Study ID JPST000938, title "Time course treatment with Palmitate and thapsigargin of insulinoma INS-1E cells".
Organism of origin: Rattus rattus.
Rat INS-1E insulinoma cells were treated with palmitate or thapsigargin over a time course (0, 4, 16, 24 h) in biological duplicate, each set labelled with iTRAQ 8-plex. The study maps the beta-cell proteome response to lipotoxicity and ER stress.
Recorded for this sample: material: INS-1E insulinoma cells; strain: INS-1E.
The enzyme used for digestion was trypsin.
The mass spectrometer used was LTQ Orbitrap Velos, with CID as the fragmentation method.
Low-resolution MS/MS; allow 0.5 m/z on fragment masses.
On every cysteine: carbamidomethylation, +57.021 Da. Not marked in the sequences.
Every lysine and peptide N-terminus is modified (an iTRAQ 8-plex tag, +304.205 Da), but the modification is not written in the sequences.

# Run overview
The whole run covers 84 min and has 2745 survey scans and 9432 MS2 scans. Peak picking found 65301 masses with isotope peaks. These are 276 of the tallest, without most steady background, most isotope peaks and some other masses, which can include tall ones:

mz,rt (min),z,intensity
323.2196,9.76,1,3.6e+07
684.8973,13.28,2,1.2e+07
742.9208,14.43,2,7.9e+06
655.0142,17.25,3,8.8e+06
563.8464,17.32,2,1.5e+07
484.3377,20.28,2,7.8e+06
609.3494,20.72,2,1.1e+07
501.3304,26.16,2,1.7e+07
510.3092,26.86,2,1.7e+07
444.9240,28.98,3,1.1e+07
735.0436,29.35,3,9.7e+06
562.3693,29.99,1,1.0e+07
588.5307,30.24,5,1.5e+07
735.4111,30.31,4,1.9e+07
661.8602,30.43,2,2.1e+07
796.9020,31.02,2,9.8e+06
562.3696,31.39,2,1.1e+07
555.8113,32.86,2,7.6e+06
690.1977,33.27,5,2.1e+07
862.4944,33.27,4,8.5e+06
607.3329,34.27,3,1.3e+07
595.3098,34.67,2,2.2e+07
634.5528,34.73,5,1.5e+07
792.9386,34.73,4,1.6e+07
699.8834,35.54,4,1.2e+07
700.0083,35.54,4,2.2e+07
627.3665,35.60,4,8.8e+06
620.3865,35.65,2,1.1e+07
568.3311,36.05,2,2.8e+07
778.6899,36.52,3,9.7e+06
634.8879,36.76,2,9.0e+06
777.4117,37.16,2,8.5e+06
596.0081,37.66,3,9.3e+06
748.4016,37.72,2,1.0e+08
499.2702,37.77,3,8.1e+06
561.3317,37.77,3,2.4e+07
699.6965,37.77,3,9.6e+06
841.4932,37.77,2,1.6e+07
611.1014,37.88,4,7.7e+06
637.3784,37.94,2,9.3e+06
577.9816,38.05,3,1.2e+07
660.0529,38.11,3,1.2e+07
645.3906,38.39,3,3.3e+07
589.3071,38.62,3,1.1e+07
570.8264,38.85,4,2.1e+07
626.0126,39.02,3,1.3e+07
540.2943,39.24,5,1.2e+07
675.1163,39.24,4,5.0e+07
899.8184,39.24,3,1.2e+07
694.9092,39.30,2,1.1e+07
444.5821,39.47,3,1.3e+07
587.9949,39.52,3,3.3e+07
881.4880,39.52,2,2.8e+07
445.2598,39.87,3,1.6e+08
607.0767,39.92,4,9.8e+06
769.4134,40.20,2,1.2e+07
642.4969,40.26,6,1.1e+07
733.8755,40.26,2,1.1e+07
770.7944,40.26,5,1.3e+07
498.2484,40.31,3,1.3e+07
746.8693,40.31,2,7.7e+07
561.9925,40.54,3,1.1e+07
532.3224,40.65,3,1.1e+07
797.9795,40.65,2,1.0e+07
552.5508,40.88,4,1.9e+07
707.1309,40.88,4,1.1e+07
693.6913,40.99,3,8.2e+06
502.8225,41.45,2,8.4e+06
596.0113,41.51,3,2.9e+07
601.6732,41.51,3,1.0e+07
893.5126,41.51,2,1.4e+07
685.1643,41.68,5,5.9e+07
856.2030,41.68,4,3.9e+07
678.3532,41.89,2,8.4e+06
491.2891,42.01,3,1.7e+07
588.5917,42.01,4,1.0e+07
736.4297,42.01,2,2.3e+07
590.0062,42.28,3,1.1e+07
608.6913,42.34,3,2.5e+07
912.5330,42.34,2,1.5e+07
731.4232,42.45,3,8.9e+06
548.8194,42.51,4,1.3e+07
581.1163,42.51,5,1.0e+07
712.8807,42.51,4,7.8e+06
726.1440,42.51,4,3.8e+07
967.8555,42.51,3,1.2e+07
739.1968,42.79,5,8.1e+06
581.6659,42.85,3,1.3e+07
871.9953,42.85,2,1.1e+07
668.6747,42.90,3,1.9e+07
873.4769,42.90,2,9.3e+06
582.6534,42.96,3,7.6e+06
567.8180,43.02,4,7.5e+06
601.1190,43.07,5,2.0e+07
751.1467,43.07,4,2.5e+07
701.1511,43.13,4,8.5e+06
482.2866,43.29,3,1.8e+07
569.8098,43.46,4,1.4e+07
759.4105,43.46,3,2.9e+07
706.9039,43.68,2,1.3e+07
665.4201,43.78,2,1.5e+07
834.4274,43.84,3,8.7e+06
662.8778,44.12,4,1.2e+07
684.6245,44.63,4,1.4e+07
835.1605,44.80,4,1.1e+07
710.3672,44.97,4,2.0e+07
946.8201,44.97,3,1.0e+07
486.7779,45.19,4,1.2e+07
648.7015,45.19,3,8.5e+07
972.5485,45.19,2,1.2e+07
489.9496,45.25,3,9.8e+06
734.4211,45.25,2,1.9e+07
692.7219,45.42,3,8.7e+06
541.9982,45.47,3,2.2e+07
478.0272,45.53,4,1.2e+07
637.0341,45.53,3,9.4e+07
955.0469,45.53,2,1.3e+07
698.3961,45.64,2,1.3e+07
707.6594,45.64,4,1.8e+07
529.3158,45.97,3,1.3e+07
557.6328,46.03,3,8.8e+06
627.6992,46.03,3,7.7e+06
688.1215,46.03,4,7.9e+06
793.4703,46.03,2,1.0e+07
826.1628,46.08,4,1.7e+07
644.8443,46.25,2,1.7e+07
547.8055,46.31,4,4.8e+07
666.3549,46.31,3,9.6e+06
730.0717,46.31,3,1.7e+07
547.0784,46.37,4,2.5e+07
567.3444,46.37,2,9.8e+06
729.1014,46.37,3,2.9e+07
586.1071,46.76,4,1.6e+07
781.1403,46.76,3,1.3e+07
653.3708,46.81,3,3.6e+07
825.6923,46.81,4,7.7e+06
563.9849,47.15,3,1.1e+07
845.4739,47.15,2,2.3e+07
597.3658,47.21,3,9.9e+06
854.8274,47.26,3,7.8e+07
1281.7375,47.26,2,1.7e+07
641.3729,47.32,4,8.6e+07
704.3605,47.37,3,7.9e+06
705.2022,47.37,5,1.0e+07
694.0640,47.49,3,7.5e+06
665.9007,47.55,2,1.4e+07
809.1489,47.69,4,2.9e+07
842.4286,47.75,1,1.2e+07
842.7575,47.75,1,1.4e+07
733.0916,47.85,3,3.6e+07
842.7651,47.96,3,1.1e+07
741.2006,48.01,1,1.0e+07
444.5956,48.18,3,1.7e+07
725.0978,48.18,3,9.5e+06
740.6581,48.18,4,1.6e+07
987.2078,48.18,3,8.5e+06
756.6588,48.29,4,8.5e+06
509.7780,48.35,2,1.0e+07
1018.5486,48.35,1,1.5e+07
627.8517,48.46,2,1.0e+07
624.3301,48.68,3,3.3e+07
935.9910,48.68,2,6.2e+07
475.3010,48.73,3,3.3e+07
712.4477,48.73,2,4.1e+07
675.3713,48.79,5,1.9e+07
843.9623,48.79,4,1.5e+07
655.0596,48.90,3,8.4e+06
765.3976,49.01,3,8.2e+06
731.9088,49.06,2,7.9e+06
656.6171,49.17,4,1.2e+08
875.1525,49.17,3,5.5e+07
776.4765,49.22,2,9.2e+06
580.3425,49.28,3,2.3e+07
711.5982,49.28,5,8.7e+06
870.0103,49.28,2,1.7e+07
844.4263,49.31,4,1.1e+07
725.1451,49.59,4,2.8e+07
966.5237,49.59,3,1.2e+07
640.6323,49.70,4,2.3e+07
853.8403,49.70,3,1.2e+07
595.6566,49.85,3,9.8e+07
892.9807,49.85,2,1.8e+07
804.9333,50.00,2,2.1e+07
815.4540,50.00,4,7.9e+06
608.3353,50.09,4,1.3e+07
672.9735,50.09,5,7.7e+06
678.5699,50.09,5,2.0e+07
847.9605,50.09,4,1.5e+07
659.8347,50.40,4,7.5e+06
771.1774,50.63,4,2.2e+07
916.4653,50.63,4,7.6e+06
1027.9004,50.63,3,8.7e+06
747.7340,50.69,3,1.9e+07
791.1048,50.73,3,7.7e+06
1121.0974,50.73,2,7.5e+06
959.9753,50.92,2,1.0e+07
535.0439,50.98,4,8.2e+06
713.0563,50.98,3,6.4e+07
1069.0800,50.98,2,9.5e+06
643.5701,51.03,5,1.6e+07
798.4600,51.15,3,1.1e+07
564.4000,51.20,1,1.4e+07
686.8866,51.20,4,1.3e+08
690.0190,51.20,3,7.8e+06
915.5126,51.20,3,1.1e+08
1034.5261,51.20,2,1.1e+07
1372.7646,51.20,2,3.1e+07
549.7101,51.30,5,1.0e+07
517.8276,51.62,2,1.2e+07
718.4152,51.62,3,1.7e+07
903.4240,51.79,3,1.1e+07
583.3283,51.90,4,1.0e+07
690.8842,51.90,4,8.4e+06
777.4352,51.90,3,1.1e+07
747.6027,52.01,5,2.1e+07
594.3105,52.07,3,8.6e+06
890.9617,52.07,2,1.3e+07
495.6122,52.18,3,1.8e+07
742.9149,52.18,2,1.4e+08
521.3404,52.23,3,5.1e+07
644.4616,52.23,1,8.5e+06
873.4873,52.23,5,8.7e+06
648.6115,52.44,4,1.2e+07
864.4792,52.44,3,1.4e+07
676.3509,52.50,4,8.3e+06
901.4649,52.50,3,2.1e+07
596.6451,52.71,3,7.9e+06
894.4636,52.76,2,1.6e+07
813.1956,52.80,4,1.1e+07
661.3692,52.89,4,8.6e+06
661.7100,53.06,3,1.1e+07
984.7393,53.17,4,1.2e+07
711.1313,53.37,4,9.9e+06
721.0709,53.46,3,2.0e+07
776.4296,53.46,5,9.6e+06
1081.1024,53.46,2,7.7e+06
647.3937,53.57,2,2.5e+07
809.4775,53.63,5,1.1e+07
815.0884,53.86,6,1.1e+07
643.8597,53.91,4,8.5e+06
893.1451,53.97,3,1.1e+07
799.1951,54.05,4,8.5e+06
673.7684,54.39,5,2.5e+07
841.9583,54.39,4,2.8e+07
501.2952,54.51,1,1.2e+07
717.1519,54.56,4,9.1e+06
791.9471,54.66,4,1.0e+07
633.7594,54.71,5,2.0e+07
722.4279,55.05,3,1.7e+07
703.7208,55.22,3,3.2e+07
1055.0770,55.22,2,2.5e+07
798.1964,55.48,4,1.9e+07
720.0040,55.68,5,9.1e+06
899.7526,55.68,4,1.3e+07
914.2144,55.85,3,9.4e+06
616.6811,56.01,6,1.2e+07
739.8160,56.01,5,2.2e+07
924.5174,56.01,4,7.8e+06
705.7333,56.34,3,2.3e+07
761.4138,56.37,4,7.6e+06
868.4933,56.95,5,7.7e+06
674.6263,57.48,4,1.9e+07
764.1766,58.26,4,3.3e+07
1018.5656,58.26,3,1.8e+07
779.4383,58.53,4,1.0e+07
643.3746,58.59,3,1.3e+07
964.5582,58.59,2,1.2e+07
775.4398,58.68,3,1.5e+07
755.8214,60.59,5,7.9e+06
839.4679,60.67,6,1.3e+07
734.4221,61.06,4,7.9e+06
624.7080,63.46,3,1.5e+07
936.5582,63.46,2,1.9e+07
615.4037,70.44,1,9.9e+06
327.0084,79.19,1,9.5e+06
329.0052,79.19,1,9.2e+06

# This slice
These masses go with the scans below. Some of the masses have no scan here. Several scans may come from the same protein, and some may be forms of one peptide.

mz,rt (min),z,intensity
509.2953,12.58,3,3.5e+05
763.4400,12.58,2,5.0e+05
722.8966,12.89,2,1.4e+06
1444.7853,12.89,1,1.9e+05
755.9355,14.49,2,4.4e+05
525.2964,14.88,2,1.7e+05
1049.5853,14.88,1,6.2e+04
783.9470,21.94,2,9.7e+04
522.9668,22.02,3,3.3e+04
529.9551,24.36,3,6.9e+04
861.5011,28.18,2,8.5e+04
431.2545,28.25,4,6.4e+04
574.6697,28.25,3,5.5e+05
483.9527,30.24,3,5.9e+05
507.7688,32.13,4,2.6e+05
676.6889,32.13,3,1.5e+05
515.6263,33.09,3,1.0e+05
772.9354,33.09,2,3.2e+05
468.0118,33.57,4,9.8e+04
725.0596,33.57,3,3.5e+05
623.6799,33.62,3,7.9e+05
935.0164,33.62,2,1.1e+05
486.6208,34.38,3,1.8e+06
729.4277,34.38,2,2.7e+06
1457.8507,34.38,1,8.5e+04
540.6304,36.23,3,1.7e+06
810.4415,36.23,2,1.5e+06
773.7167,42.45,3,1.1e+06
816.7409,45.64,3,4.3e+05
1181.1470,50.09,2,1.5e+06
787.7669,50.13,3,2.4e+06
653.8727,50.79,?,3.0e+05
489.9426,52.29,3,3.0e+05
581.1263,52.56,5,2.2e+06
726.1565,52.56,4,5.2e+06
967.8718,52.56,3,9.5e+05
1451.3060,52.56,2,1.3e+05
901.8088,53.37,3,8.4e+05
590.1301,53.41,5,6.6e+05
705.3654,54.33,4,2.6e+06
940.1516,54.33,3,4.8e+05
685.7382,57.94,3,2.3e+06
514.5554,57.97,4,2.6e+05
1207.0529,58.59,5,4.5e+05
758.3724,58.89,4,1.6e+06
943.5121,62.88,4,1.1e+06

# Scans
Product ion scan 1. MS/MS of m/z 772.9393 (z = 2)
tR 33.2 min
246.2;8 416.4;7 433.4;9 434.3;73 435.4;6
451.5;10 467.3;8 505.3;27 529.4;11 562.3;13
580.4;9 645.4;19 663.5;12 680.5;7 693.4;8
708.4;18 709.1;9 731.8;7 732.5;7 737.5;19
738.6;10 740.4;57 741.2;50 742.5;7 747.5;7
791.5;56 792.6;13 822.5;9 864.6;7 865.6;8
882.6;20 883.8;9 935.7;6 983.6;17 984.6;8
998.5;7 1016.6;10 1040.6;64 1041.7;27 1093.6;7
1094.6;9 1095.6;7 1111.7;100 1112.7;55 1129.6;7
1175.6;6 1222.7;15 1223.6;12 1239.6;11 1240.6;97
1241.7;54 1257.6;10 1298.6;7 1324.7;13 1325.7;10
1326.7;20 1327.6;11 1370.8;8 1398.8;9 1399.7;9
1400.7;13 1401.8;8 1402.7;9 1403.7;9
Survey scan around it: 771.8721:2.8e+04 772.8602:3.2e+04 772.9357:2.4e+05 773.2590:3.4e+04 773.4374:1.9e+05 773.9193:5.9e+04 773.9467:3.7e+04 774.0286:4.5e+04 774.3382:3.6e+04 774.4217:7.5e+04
Fragment annotation: 416.4 = y3; 434.3 = b1; 435.4 = b1 isotope; 505.3 = b2; 529.4 = y4; 562.3 = b3; 645.4 = b4-H2O; 663.5 = b4; 737.5 = y6-NH3; 738.6 = y6-NH3 isotope; 791.5 = b5; 792.6 = b5 isotope; 864.6 = y7-H2O; 865.6 = y7-NH3; 882.6 = y7; 883.8 = y7 isotope; 983.6 = y8; 984.6 = y8 isotope; 998.5 = b7-H2O; 1016.6 = b7; 1040.6 = y9; 1041.7 = y9 isotope; 1093.6 = y10-H2O; 1094.6 = y10-NH3; 1095.6 = y10-NH3 isotope; 1111.7 = y10; 1112.7 = y10 isotope; 1129.6 = b8; 1257.6 = b9; 1370.8 = b10
Potential peptides:
- EAGTQPQLQIR (99%)

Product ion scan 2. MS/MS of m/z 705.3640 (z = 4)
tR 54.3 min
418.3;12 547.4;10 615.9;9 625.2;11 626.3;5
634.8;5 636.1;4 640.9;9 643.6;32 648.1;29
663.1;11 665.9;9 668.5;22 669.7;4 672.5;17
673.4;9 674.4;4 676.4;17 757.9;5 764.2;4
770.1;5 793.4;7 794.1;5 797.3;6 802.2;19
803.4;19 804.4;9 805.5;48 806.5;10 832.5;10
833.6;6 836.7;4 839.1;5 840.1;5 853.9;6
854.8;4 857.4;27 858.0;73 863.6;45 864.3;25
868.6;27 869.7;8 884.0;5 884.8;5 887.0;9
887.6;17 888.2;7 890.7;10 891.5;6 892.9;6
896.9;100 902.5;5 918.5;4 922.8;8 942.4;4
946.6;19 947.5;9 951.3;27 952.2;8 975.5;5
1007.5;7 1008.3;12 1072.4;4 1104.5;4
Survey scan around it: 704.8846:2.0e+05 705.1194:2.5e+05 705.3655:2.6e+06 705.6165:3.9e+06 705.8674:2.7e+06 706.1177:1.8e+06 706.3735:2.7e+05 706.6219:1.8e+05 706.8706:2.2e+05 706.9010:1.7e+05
Fragment annotation: 418.3 = b1; 547.4 = b2; 668.5 = y6-NH3; 676.4 = b3; 757.9 = y13++; 793.4 = y14++; 805.5 = b4; 806.5 = b4 isotope; 832.5 = y7; 833.6 = y7 isotope; 840.1 = b12++; 858.0 = y15++; 863.6 = b20+++; 868.6 = b13++; 896.9 = b21+++; 918.5 = b5; 922.8 = y16++; 946.6 = y8; 947.5 = y8 isotope; 951.3 = y17++; 975.5 = b6
Potential peptides:
- IEEELGEEARFAGHNFRNPSVL (99%)

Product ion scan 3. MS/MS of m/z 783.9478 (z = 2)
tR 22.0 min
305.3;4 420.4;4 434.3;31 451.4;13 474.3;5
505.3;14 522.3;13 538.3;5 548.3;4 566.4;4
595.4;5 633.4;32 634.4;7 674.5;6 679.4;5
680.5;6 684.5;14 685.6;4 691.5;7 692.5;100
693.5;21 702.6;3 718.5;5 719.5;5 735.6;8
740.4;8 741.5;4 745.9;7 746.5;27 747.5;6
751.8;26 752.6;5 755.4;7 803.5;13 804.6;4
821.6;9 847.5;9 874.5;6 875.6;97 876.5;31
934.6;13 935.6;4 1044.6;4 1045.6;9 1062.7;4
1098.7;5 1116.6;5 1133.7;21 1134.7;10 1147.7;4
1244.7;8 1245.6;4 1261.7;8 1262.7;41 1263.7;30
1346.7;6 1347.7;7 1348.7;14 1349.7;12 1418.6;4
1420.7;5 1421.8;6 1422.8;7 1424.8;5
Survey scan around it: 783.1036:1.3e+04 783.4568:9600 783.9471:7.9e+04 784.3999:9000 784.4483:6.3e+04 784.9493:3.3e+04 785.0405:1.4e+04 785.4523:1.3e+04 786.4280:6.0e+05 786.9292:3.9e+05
Fragment annotation: 434.3 = b1; 451.4 = y1; 505.3 = b2; 538.3 = y2; 595.4 = y3; 633.4 = b3; 634.4 = b3 isotope; 674.5 = y4-H2O; 692.5 = y4; 693.5 = y4 isotope; 718.5 = a4; 746.5 = b4; 747.5 = b4 isotope; 803.5 = y5-H2O; 821.6 = y5; 847.5 = a5; 875.6 = b5; 876.5 = b5 isotope; 934.6 = y6; 935.6 = y6 isotope; 1044.6 = y7-H2O; 1045.6 = y7-NH3; 1062.7 = y7; 1098.7 = b8-H2O; 1116.6 = b8; 1133.7 = y8; 1134.7 = y8 isotope
Potential peptides:
- EAQLEPGSK (99%)

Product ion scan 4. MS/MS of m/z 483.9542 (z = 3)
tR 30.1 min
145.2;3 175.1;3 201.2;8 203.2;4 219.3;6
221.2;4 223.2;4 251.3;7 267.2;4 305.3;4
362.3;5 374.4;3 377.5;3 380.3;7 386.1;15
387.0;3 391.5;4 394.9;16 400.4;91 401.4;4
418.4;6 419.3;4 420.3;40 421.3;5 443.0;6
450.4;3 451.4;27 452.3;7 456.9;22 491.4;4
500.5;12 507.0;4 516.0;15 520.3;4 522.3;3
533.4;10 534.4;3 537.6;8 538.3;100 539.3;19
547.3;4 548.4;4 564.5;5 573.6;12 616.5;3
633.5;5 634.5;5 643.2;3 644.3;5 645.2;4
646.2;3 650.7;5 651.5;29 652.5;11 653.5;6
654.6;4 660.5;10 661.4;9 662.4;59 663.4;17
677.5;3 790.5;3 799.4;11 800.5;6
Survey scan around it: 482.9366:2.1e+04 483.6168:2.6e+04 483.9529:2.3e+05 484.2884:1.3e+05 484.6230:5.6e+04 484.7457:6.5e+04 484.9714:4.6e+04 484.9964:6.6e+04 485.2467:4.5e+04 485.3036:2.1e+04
Fragment annotation: 394.9 = y4++; 400.4 = b4++; 420.3 = b1; 421.3 = b1 isotope; 451.4 = y1; 452.3 = y1 isotope; 456.9 = b5++; 500.5 = b6++; 516.0 = y6++; 533.4 = b2; 534.4 = b2 isotope; 538.3 = y2; 539.3 = y2 isotope; 633.5 = y3-H2O; 651.5 = y3; 652.5 = y3 isotope; 662.4 = b3; 663.4 = b3 isotope; 799.4 = b4; 800.5 = b4 isotope
Potential peptides:
- DLEHLSK (99%)

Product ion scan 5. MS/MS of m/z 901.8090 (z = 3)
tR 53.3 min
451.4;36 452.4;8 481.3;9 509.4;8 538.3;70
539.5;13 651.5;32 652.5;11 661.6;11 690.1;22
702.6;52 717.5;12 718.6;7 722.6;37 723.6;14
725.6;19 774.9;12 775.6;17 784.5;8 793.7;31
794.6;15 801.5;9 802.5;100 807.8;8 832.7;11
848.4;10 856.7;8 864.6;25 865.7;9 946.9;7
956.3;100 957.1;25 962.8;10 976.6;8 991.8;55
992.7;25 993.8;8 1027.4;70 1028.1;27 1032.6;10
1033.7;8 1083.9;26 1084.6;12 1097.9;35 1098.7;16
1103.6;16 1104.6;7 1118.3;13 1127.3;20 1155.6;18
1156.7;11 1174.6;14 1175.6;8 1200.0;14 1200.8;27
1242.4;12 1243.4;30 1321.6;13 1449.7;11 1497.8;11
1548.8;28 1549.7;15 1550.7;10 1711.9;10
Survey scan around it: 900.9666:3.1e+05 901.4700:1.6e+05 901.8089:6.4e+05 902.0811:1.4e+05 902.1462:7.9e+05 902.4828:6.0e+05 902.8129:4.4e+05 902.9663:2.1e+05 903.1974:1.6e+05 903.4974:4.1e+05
Fragment annotation: 451.4 = y1; 452.4 = y1 isotope; 481.3 = b6++; 538.3 = y2; 539.5 = y2 isotope; 651.5 = y3; 652.5 = y3 isotope; 661.6 = b10++; 690.1 = b11++; 717.5 = b4; 722.6 = y4; 723.6 = y4 isotope; 725.6 = b12++; 774.9 = b13++; 793.7 = y5; 794.6 = y5 isotope; 856.7 = b14++; 864.6 = y6; 865.7 = y6 isotope; 946.9 = b16-H2O++; 956.3 = b16++; 991.8 = b17++; 992.7 = y7; 993.8 = y7 isotope; 1027.4 = b18++; 1032.6 = b7; 1033.7 = b7 isotope; 1083.9 = b19++; 1103.6 = b8; 1104.6 = b8 isotope; 1118.3 = b20-H2O++; 1127.3 = b20++; 1155.6 = y8; 1156.7 = y8 isotope; 1174.6 = b9; 1175.6 = b9 isotope; 1321.6 = b10; 1449.7 = b12; 1548.8 = b13; 1549.7 = b13 isotope; 1711.9 = b14
Potential peptides:
- NINADEAAAM[+15.9949]GAVYQAAALSK (99%)

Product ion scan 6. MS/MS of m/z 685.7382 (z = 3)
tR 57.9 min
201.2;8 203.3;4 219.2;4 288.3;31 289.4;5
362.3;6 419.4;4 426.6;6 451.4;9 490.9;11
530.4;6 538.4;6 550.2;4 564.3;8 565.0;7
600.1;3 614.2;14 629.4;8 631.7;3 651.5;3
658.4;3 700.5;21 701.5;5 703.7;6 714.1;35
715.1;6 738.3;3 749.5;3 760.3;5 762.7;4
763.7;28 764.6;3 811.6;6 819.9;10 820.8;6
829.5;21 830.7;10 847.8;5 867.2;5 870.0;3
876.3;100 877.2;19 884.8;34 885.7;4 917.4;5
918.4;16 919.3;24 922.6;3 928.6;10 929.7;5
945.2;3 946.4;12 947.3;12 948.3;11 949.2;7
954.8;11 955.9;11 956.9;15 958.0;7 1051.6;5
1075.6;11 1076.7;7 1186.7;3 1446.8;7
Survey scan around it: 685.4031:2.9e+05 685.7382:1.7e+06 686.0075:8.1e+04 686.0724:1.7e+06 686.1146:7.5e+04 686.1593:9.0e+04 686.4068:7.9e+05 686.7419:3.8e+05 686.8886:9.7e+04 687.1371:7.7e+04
Fragment annotation: 288.3 = y2; 362.3 = b1; 419.4 = b2; 426.6 = b3++; 490.9 = b4++; 530.4 = y4; 538.4 = y9++; 564.3 = b5++; 614.2 = b6++; 629.4 = y5; 700.5 = y6; 701.5 = y6 isotope; 714.1 = b8++; 763.7 = b9++; 819.9 = b10++; 829.5 = y7; 830.7 = y7 isotope; 847.8 = y12++; 884.8 = b11++; 928.6 = y8; 929.7 = y8 isotope; 1075.6 = y9; 1076.7 = y9 isotope; 1186.7 = y10-H2O
Potential peptides:
- GGKEFVEAVLELR (99%)

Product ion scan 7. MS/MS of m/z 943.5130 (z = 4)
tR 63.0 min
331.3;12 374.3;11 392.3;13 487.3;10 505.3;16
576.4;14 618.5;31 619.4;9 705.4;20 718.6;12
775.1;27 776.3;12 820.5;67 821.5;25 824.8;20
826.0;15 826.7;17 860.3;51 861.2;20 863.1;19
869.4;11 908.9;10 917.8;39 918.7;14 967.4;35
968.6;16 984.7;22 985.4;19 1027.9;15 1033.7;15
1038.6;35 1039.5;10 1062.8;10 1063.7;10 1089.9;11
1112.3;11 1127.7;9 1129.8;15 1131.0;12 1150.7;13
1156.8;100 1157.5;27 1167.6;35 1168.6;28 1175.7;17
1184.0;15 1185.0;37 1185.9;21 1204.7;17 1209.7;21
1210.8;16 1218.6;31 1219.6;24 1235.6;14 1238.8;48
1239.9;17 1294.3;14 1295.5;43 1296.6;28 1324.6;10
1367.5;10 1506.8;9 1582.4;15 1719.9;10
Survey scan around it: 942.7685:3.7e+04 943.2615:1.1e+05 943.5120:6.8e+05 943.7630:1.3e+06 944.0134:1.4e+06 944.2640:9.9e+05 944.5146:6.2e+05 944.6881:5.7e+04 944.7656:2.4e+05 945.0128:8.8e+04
Fragment annotation: 331.3 = y2; 392.3 = b1; 487.3 = b2-H2O; 505.3 = b2; 576.4 = b3; 618.5 = y10++; 705.4 = b4; 718.6 = y12++; 775.1 = y13++; 820.5 = b5; 821.5 = b5 isotope; 824.8 = y14++; 860.3 = y15++; 917.8 = y16++; 967.4 = b6; 968.6 = b6 isotope; 984.7 = y23+++; 1038.6 = b7; 1039.5 = b7 isotope; 1062.8 = b14++; 1089.9 = y26+++; 1112.3 = b15++; 1167.6 = b8; 1235.6 = y10; 1238.8 = y19++; 1295.5 = b9; 1296.6 = b9 isotope; 1367.5 = y21++
Potential peptides:
- SLAEDFAEQPIKDAVITVPAFFNQAERR (99%)

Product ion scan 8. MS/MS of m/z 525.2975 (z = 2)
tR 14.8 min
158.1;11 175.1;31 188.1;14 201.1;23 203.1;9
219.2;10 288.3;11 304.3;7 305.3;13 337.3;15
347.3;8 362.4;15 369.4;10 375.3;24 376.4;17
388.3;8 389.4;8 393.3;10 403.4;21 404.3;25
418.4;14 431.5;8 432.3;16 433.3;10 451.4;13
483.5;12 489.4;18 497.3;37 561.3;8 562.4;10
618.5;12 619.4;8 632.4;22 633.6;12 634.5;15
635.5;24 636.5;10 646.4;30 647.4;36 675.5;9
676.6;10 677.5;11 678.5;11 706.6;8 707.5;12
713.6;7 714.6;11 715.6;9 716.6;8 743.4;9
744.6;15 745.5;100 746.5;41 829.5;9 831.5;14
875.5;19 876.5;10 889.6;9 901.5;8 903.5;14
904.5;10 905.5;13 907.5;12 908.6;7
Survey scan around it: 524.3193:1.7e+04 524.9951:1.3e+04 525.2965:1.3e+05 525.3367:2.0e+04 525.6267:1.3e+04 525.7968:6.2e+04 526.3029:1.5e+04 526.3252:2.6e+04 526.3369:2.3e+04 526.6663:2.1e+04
Fragment annotation: 175.1 = y1; 304.3 = y2; 375.3 = y3; 418.4 = b1; 432.3 = y4; 489.4 = b2; 561.3 = y5; 618.5 = b3; 632.4 = y6; 675.5 = b4; 875.5 = b6; 876.5 = b6 isotope
Potential peptides:
- LAEGAER (98%)

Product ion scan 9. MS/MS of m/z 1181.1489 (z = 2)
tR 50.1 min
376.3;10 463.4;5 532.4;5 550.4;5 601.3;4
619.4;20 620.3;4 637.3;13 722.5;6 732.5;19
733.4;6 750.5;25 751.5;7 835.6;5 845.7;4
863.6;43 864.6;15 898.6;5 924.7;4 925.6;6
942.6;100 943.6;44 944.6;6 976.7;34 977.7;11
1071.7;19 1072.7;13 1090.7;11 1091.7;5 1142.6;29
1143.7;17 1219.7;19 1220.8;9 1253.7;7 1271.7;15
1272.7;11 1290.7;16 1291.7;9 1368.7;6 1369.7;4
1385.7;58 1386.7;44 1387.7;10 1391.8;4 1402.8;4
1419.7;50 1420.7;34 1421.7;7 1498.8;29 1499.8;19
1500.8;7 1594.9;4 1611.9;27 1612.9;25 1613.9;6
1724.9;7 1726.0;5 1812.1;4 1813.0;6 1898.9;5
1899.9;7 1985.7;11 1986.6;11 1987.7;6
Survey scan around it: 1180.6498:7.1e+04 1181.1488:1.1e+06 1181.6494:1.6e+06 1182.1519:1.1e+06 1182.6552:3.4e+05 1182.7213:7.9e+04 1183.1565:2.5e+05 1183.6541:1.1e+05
Fragment annotation: 376.3 = b1; 463.4 = b2; 532.4 = b3-H2O; 550.4 = b3; 619.4 = b4-H2O; 637.3 = b4; 722.5 = a5; 732.5 = b5-H2O; 750.5 = b5; 751.5 = b5 isotope; 835.6 = a6; 863.6 = b6; 864.6 = b6 isotope; 924.7 = y8-H2O; 925.6 = y8-NH3; 942.6 = y8; 943.6 = y8 isotope; 976.7 = b7; 977.7 = b7 isotope; 1071.7 = y9; 1090.7 = b8; 1091.7 = b8 isotope; 1142.6 = y10; 1143.7 = y10 isotope; 1219.7 = b9; 1220.8 = b9 isotope; 1253.7 = y11-H2O; 1271.7 = y11; 1272.7 = y11 isotope; 1290.7 = b10; 1291.7 = b10 isotope; 1368.7 = y12-NH3; 1369.7 = y12-NH3 isotope; 1385.7 = y12; 1386.7 = y12 isotope; 1391.8 = a11; 1402.8 = b11-NH3; 1419.7 = b11; 1420.7 = b11 isotope; 1498.8 = y13; 1594.9 = y14-NH3; 1611.9 = y14; 1612.9 = y14 isotope; 1724.9 = y15; 1726.0 = y15 isotope; 1812.1 = y16; 1813.0 = y16 isotope; 1898.9 = y17
Potential peptides:
- ASSSILINEAEPTTNIQIR (99%)

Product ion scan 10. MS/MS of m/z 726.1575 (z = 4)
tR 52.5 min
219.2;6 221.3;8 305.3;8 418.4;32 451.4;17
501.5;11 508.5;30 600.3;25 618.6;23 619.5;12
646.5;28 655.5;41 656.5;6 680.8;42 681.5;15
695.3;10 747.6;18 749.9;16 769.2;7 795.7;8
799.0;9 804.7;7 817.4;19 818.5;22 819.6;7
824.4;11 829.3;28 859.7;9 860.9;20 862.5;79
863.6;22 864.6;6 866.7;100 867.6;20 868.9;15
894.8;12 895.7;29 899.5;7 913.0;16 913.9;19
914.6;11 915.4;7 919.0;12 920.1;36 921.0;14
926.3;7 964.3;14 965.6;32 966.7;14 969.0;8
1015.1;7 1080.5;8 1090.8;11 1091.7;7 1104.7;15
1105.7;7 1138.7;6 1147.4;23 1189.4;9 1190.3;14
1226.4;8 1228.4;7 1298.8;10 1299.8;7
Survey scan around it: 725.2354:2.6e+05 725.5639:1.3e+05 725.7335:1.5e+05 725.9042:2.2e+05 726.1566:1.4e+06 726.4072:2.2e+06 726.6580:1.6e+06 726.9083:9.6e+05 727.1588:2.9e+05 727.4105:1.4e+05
Fragment annotation: 418.4 = b1; 451.4 = y1; 501.5 = b2-H2O; 508.5 = y2; 600.3 = y9+++; 646.5 = b11+++; 655.5 = y3; 656.5 = y3 isotope; 680.8 = y11+++; 747.6 = b4; 749.9 = b13+++; 769.2 = b8++; 799.0 = b14+++; 818.5 = y4; 819.6 = y4 isotope; 862.5 = b5; 863.6 = b5 isotope; 899.5 = y9++; 964.3 = y10++; 965.6 = y5; 966.7 = y5 isotope; 969.0 = b11++; 1080.5 = y6; 1104.7 = b7; 1105.7 = b7 isotope; 1226.4 = b15++
Potential peptides:
- LTVEDLEKERDFYFGK (99%)

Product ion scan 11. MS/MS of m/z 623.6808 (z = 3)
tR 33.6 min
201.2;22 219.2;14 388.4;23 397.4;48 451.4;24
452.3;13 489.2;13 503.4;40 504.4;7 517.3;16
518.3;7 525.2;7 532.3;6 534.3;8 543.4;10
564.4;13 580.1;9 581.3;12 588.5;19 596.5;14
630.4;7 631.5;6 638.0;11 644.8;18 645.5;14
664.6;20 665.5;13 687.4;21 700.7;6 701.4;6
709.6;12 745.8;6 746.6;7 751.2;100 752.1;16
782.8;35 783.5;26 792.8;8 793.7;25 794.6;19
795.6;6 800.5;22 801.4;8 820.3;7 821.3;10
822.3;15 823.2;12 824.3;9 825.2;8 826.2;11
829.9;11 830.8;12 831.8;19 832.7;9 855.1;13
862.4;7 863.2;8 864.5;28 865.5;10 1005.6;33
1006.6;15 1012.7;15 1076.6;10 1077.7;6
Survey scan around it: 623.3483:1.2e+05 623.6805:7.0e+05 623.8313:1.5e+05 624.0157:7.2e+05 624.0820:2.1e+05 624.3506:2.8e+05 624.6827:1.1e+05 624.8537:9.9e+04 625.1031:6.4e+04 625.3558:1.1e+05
Fragment annotation: 397.4 = y4++; 503.4 = y6++; 581.3 = b2; 588.5 = y8++; 644.8 = y9++; 664.6 = y3; 709.6 = y10++; 751.2 = b4; 752.1 = b4 isotope; 793.7 = y4; 864.5 = b5; 865.5 = b5 isotope; 1005.6 = y6; 1006.6 = y6 isotope; 1076.6 = b7; 1077.7 = b7 isotope
Potential peptides:
- M[+15.9949]EIGLPDEKGR (99%)

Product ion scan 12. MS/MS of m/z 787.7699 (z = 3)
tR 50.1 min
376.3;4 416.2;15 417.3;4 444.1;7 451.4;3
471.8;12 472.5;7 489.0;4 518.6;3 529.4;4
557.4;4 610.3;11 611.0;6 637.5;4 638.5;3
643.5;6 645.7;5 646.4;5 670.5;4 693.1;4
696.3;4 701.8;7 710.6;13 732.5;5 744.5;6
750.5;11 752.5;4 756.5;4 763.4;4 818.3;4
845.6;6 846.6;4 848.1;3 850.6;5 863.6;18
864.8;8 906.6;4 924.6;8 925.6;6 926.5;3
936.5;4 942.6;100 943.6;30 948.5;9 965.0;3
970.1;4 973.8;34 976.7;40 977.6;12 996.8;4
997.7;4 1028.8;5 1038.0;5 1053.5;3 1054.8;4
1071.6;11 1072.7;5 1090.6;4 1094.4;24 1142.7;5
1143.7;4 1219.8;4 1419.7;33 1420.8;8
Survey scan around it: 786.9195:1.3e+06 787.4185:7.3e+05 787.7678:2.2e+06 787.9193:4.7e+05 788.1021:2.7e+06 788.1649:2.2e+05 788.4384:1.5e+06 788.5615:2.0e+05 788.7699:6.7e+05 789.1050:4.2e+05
The same neutral mass as scan 9, at another charge and at about the same time. Recurring here: that scan's b5, b6, b7, b9, b11, y8, y9 and y10.
Fragment annotation: 376.3 = b1; 416.2 = y3; 417.3 = y3 isotope; 471.8 = y8++; 529.4 = y4; 610.3 = b9++; 637.5 = b4; 643.5 = y5; 710.6 = b11++; 732.5 = b5-H2O; 744.5 = y6; 750.5 = b5; 863.6 = b6; 906.6 = y16++; 924.6 = y8-H2O; 942.6 = y8; 943.6 = y8 isotope; 973.8 = b16++; 976.7 = b7; 977.6 = b7 isotope; 1071.6 = y9; 1094.4 = b18++; 1142.7 = y10; 1143.7 = y10 isotope; 1219.8 = b9; 1419.7 = b11; 1420.8 = b11 isotope
Potential peptides:
- ASSSILINEAEPTTNIQIR (99%)

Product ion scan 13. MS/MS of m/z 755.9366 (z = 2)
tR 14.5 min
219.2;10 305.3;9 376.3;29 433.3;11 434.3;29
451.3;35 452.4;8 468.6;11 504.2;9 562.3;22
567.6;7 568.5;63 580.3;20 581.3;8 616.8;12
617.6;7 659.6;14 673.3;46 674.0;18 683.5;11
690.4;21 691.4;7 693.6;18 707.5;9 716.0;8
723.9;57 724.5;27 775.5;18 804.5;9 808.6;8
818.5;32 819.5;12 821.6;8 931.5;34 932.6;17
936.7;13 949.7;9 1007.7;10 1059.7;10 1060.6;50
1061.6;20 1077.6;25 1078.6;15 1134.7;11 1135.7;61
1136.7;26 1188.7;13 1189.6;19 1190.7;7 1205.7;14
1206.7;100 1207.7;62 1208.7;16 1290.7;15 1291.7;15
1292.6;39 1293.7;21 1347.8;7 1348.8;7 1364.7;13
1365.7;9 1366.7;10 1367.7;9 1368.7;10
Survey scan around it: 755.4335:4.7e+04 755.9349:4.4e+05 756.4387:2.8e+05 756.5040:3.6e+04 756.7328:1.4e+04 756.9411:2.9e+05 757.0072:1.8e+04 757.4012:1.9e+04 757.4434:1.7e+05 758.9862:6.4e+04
Fragment annotation: 433.3 = y1-H2O; 434.3 = b1; 451.3 = y1; 452.4 = y1 isotope; 562.3 = b2; 580.3 = y2; 581.3 = y2 isotope; 673.3 = b3-NH3; 690.4 = b3; 691.4 = b3 isotope; 693.6 = y3; 804.5 = y4-NH3; 818.5 = b4; 819.5 = b4 isotope; 821.6 = y4; 931.5 = b5; 949.7 = y5; 1060.6 = b6; 1061.6 = b6 isotope; 1077.6 = y6; 1078.6 = y6 isotope
Potential peptides:
- EQQQIEK (98%)

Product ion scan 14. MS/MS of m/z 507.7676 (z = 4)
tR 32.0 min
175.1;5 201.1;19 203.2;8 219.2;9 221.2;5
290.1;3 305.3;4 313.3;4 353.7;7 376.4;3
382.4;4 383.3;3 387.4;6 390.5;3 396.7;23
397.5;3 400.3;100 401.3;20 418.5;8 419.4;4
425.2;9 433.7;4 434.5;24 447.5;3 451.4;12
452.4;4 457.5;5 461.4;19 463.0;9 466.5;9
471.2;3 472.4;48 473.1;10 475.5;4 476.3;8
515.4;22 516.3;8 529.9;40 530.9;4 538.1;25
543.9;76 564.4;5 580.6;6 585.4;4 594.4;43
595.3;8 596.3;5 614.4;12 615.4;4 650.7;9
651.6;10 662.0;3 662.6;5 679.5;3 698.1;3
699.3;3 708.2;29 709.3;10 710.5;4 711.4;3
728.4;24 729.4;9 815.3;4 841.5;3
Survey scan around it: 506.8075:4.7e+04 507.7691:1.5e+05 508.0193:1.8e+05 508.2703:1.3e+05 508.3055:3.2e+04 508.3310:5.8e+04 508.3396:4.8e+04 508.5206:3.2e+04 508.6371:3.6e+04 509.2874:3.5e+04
Fragment annotation: 175.1 = y1; 396.7 = b4++ or b7+++; 400.3 = y3; 401.3 = y3 isotope; 434.5 = b8+++; 461.4 = b5++; 472.4 = b9+++; 515.4 = y4; 516.3 = y4 isotope; 529.9 = b6++; 543.9 = b11+++; 594.4 = b7++; 614.4 = y5; 615.4 = y5 isotope; 650.7 = b8++; 708.2 = b9++; 728.4 = y6; 729.4 = y6 isotope; 841.5 = y7
Potential peptides:
- SRFPEHELNVDPQR (99%)

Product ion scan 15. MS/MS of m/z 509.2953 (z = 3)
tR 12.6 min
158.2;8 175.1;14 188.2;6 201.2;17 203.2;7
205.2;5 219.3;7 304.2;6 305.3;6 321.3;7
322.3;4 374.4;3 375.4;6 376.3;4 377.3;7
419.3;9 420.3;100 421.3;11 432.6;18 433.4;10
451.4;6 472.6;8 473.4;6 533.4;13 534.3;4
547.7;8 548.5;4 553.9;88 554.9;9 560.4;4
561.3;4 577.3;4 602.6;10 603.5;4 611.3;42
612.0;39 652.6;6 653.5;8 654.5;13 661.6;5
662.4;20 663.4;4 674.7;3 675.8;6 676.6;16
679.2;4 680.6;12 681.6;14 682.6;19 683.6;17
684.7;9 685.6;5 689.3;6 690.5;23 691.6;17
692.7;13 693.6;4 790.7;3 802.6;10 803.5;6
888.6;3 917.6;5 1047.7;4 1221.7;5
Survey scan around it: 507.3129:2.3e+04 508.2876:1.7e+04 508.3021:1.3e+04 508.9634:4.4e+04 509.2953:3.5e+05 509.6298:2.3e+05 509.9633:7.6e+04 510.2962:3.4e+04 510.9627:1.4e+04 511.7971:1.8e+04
Fragment annotation: 158.2 = y1-NH3; 175.1 = y1; 304.2 = y2; 420.3 = b1; 421.3 = b1 isotope; 432.6 = y4++; 533.4 = b2; 534.3 = b2 isotope; 547.7 = b4++; 553.9 = y6++; 612.0 = b5++; 662.4 = b3; 663.4 = b3 isotope; 676.6 = b6++
Potential peptides:
- DLEKQER (98%)

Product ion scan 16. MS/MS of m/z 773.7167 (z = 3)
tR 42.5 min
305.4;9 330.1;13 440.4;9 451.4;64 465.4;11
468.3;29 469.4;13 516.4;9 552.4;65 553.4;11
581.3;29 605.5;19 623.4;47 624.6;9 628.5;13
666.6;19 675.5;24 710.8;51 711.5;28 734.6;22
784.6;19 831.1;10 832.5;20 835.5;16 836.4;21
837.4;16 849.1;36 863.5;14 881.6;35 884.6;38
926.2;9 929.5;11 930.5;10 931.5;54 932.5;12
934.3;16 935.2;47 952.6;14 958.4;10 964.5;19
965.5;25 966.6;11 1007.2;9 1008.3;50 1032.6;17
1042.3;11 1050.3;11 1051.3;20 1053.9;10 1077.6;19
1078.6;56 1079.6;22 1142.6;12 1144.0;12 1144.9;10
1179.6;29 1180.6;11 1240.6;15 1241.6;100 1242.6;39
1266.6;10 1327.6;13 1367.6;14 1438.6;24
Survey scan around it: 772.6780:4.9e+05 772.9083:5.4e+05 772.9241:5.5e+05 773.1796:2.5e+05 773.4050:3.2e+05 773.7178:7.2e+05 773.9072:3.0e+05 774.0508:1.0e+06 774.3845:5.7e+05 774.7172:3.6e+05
Fragment annotation: 451.4 = y1; 465.4 = b1; 552.4 = y2; 553.4 = y2 isotope; 581.3 = b7-H2O++; 623.4 = y3; 675.5 = b9-H2O++; 710.8 = b10-H2O++; 784.6 = b11++; 832.5 = b4; 849.1 = b12++; 863.5 = y5-H2O; 881.6 = y5; 884.6 = b13++; 931.5 = b5; 932.5 = b5 isotope; 935.2 = b14++; 952.6 = y6; 1032.6 = b6; 1179.6 = b7; 1180.6 = b7 isotope; 1266.6 = b8; 1367.6 = b9; 1438.6 = b10
Potential peptides:
- CYGFVTM[+15.9949]STAEEATK (99%)

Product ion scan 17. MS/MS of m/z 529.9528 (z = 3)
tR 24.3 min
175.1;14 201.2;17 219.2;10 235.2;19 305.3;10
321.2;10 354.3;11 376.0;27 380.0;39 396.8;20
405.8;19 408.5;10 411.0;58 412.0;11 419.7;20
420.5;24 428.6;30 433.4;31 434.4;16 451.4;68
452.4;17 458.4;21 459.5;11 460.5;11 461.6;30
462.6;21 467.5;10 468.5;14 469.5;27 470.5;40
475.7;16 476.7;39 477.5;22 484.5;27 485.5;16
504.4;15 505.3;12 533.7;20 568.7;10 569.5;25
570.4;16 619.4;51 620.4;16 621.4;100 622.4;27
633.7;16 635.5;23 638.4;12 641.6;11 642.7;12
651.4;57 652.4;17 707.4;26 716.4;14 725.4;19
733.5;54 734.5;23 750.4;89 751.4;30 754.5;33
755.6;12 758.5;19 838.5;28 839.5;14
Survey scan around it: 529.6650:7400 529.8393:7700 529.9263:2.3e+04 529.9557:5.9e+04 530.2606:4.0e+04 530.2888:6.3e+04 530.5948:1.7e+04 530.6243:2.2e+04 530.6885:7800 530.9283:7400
Fragment annotation: 175.1 = y1; 321.2 = y2-NH3; 380.0 = y6++; 428.6 = y7++; 433.4 = b1; 451.4 = y3; 452.4 = y3 isotope; 484.5 = b6++; 504.4 = b2; 569.5 = b8++ or y10-H2O++; 619.4 = b3; 620.4 = b3 isotope; 621.4 = y5; 622.4 = y5 isotope; 707.4 = b10++; 716.4 = b4-NH3; 733.5 = b4; 734.5 = b4 isotope; 758.5 = y6
Potential peptides:
- QADNPHVALYR (99%)

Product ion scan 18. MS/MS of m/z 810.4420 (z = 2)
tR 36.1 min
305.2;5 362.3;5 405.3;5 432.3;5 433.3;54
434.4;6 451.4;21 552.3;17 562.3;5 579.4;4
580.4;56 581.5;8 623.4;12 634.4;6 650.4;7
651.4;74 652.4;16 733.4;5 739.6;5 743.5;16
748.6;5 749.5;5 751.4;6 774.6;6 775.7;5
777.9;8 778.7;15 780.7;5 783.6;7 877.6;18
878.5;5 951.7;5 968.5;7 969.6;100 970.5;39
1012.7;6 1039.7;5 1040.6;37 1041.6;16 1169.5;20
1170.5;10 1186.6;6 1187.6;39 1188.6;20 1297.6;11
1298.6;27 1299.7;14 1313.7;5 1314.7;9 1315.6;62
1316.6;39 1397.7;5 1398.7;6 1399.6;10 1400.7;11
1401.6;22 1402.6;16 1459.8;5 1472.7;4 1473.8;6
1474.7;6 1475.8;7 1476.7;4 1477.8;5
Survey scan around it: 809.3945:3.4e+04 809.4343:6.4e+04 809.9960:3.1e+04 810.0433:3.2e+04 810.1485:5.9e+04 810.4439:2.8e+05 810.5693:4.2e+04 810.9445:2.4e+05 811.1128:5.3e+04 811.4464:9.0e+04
Fragment annotation: 405.3 = a1; 433.3 = b1; 451.4 = y1; 552.3 = a2; 562.3 = b2-H2O; 580.4 = y2 or b2; 623.4 = a3; 634.4 = b3-NH3; 651.4 = b3; 652.4 = b3 isotope; 743.5 = y3; 748.6 = b4; 877.6 = b5; 878.5 = b5 isotope; 951.7 = y5-H2O; 969.6 = y5; 970.5 = y5 isotope; 1040.6 = y6; 1041.6 = y6 isotope; 1169.5 = b7; 1170.5 = b7 isotope; 1187.6 = y7; 1188.6 = y7 isotope
Potential peptides:
- QFAPEYEK (99%)

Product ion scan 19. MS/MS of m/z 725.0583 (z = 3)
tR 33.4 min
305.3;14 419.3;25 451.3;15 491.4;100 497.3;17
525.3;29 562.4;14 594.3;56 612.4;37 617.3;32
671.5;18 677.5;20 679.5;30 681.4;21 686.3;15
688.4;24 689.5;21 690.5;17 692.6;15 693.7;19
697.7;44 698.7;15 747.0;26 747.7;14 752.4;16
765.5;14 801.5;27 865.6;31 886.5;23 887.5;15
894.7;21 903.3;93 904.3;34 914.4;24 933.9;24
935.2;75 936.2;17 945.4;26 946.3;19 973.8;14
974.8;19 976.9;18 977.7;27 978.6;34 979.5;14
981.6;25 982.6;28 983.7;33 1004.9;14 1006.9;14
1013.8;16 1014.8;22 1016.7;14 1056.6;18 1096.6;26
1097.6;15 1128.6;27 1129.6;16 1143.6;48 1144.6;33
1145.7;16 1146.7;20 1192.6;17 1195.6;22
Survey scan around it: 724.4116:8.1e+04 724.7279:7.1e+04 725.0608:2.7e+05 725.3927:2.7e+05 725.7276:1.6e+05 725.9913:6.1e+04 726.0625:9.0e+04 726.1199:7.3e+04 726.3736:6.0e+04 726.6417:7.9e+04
Fragment annotation: 419.3 = b1; 491.4 = y6++; 681.4 = b3; 747.0 = y11++; 752.4 = b4; 765.5 = y4; 865.6 = b5; 894.7 = y5; 978.6 = b6; 979.5 = b6 isotope; 981.6 = y6; 1096.6 = y7; 1097.6 = y7 isotope; 1192.6 = b8; 1195.6 = y8
Potential peptides:
- NM[+15.9949]DAIIVDSEKTGR (99%)

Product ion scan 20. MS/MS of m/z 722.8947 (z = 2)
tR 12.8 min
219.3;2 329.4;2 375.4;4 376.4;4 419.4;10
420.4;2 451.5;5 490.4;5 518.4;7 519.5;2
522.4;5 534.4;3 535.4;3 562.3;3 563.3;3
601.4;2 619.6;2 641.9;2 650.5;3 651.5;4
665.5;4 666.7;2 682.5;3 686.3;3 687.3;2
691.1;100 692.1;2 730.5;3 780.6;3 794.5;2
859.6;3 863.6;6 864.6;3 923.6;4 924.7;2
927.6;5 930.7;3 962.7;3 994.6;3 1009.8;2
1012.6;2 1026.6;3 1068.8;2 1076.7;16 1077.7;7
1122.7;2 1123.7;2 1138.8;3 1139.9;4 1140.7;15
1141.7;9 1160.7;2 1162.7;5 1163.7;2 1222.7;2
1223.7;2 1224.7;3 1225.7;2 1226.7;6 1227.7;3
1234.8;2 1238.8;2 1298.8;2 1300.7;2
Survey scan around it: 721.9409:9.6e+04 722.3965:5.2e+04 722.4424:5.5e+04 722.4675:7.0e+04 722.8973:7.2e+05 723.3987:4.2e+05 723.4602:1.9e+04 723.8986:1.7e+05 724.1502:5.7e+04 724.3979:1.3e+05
Fragment annotation: 419.4 = b1; 420.4 = b1 isotope; 451.5 = y1; 490.4 = a2; 518.4 = b2; 519.5 = b2 isotope; 522.4 = y2; 651.5 = y3; 665.5 = b3; 666.7 = b3 isotope; 780.6 = y4; 794.5 = b4; 923.6 = b5; 924.7 = b5 isotope; 927.6 = y5; 994.6 = b6; 1026.6 = y6
Potential peptides:
- NVM[+15.9949]EEAK (90%)

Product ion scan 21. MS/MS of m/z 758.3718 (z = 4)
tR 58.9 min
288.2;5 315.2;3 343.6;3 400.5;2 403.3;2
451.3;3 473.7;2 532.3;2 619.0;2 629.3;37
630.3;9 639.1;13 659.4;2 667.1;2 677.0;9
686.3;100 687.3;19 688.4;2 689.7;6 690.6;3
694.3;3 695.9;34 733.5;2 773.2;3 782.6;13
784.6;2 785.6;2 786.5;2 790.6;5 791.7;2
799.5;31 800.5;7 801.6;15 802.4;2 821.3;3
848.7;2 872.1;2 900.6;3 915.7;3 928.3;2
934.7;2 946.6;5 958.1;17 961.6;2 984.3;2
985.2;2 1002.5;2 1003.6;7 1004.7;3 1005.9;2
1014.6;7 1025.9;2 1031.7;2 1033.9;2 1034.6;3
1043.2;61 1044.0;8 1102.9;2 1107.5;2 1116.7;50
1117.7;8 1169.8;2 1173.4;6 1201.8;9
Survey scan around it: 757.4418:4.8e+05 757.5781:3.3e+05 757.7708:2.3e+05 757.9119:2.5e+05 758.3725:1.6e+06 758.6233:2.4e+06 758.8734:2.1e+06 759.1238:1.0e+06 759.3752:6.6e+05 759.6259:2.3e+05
Fragment annotation: 288.2 = y2; 315.2 = y5++; 403.3 = y3; 532.3 = y4; 629.3 = y5; 630.3 = y5 isotope; 639.1 = b13+++; 677.0 = b8++ or b14+++; 686.3 = y6; 687.3 = y6 isotope; 695.9 = b15+++; 782.6 = b17+++; 799.5 = y7; 800.5 = y7 isotope; 801.6 = b18+++; 900.6 = b12++; 946.6 = y8; 958.1 = b13++; 1003.6 = y9; 1004.7 = y9 isotope; 1014.6 = b14++; 1043.2 = b15++; 1107.5 = b16-H2O++; 1116.7 = y10 or b16++; 1201.8 = b18++
Potential peptides:
- YSHDFNFHINYGDLGFLGPEDLR (99%)

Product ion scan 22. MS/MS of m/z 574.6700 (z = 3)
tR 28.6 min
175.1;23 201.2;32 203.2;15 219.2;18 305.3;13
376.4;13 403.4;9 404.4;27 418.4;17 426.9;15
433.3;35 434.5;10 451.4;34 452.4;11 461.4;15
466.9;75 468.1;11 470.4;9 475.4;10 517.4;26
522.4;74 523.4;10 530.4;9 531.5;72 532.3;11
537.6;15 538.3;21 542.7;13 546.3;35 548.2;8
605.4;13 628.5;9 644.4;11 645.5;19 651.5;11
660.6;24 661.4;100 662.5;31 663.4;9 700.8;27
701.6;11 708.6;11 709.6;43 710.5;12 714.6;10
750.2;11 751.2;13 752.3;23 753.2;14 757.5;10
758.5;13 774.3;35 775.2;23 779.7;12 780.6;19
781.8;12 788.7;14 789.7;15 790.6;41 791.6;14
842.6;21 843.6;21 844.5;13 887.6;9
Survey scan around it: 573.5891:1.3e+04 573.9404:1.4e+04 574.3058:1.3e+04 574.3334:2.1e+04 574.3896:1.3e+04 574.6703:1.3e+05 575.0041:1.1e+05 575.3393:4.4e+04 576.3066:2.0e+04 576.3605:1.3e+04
Fragment annotation: 175.1 = y1; 403.4 = y3; 418.4 = y4++; 433.3 = b1; 434.5 = b1 isotope; 466.9 = y5++; 531.5 = y6++; 546.3 = b2; 644.4 = b3-NH3; 645.5 = y8++; 660.6 = b6++; 661.4 = b3; 662.5 = b3 isotope; 774.3 = b8++; 790.6 = b4; 791.6 = b4 isotope; 887.6 = b5
Potential peptides:
- QLDEPKLDR (99%)

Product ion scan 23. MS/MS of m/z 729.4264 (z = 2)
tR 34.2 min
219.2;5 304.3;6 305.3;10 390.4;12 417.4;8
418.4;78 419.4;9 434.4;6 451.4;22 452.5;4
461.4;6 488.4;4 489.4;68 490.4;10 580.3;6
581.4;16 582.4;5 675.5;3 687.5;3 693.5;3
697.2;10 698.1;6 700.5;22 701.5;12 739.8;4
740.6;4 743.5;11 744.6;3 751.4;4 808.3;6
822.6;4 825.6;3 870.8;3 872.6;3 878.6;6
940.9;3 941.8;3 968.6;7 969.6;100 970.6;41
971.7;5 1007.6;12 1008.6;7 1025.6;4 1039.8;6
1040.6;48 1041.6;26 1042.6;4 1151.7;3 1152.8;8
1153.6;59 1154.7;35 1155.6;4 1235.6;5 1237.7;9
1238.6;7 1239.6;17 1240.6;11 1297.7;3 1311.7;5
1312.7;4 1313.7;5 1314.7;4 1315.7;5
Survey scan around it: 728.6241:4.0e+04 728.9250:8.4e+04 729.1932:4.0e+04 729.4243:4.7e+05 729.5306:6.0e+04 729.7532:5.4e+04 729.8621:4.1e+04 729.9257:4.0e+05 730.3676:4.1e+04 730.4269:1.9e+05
Fragment annotation: 390.4 = a1; 418.4 = b1; 419.4 = b1 isotope; 434.4 = y1-NH3; 451.4 = y1; 452.5 = y1 isotope; 461.4 = a2; 489.4 = b2; 490.4 = b2 isotope; 580.3 = y2; 687.5 = a4; 743.5 = y3; 744.6 = y3 isotope; 872.6 = y4; 878.6 = b5; 969.6 = y5; 970.6 = y5 isotope; 1007.6 = b6; 1008.6 = b6 isotope; 1040.6 = y6; 1041.6 = y6 isotope
Potential peptides:
- LAPEYEK (99%)

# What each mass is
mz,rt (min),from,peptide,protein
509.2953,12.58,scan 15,DLEKQER,Hyou1
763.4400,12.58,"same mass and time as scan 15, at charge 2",DLEKQER,Hyou1
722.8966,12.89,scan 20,NVM[+15.9949]EEAK,Copb2
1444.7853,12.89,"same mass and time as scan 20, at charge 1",NVM[+15.9949]EEAK,Copb2
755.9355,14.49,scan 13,EQQQIEK,Smc1a
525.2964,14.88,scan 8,LAEGAER,Copb2
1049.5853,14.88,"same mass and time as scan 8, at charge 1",LAEGAER,Copb2
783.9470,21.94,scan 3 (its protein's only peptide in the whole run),EAQLEPGSK,THUMP domain containing 1 (A0ABK0LET2) (rests on one peptide)
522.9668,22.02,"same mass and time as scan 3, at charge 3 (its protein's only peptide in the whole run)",EAQLEPGSK,THUMP domain containing 1 (A0ABK0LET2) (rests on one peptide)
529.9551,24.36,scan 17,QADNPHVALYR,Hyou1
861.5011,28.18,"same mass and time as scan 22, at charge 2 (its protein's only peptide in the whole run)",QLDEPKLDR,Eif4b (rests on one peptide)
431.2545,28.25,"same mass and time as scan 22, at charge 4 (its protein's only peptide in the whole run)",QLDEPKLDR,Eif4b (rests on one peptide)
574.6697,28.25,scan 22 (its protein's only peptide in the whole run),QLDEPKLDR,Eif4b (rests on one peptide)
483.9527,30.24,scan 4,DLEHLSK,Pdia4
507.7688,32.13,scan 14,SRFPEHELNVDPQR,Hyou1
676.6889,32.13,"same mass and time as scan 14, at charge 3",SRFPEHELNVDPQR,Hyou1
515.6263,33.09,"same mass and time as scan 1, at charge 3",EAGTQPQLQIR,Hyou1
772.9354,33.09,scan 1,EAGTQPQLQIR,Hyou1
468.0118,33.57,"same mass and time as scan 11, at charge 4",M[+15.9949]EIGLPDEKGR,Nsf
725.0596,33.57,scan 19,NM[+15.9949]DAIIVDSEKTGR,Smc1a
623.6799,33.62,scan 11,M[+15.9949]EIGLPDEKGR,Nsf
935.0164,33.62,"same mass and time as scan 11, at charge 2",M[+15.9949]EIGLPDEKGR,Nsf
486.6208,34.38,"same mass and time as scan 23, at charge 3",LAPEYEK,Pdia4
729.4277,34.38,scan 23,LAPEYEK,Pdia4
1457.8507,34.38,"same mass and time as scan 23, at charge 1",LAPEYEK,Pdia4
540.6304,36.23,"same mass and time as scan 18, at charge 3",QFAPEYEK,Pdia4
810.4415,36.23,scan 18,QFAPEYEK,Pdia4
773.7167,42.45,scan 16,CYGFVTM[+15.9949]STAEEATK,Safb
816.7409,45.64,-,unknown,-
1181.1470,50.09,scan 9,ASSSILINEAEPTTNIQIR,Nsfl1c
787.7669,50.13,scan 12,ASSSILINEAEPTTNIQIR,Nsfl1c
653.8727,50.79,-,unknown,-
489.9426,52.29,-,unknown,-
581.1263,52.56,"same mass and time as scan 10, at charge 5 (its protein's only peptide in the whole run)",LTVEDLEKERDFYFGK,Mapre1 (rests on one peptide)
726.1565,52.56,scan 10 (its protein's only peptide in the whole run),LTVEDLEKERDFYFGK,Mapre1 (rests on one peptide)
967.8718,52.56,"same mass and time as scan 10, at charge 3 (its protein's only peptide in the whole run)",LTVEDLEKERDFYFGK,Mapre1 (rests on one peptide)
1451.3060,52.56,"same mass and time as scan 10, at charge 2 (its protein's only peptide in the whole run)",LTVEDLEKERDFYFGK,Mapre1 (rests on one peptide)
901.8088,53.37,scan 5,NINADEAAAM[+15.9949]GAVYQAAALSK,Hyou1
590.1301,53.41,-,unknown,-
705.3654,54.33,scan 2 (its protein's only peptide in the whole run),IEEELGEEARFAGHNFRNPSVL,Eno2 (rests on one peptide)
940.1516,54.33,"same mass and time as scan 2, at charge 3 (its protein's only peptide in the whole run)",IEEELGEEARFAGHNFRNPSVL,Eno2 (rests on one peptide)
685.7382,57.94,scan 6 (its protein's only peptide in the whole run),GGKEFVEAVLELR,Macroh2a1 (rests on one peptide)
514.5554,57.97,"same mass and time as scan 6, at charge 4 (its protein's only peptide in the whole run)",GGKEFVEAVLELR,Macroh2a1 (rests on one peptide)
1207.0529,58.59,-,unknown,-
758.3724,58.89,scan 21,YSHDFNFHINYGDLGFLGPEDLR,Hyou1
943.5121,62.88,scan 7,SLAEDFAEQPIKDAVITVPAFFNQAERR,Hyou1

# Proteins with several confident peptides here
- Scans 1, 5, 7, 14, 15, 17 and 21: 7 peptides of Hypoxia up-regulated protein 1 (Hyou1, Q63617, Rattus norvegicus). These scans cover residues 107-131, 159-186, 252-262, 408-428, 487-509 and 730-736 of its 999 residues.
- Scans 4, 18 and 23: 3 peptides of Protein disulfide-isomerase A4 (Pdia4, P38659, Rattus norvegicus). These scans cover residues 94-101, 210-216 and 621-627 of its 643 residues.
- Scans 8 and 20: 2 peptides of Coatomer subunit beta' (Copb2, O35142, Rattus norvegicus). These scans cover residues 715-721 and 834-840 of its 905 residues.
- Scans 13 and 19: 2 peptides of Structural maintenance of chromosomes protein 1A (Smc1a, Q9Z1M9, Rattus norvegicus). These scans cover residues 276-282 and 541-554 of its 1233 residues.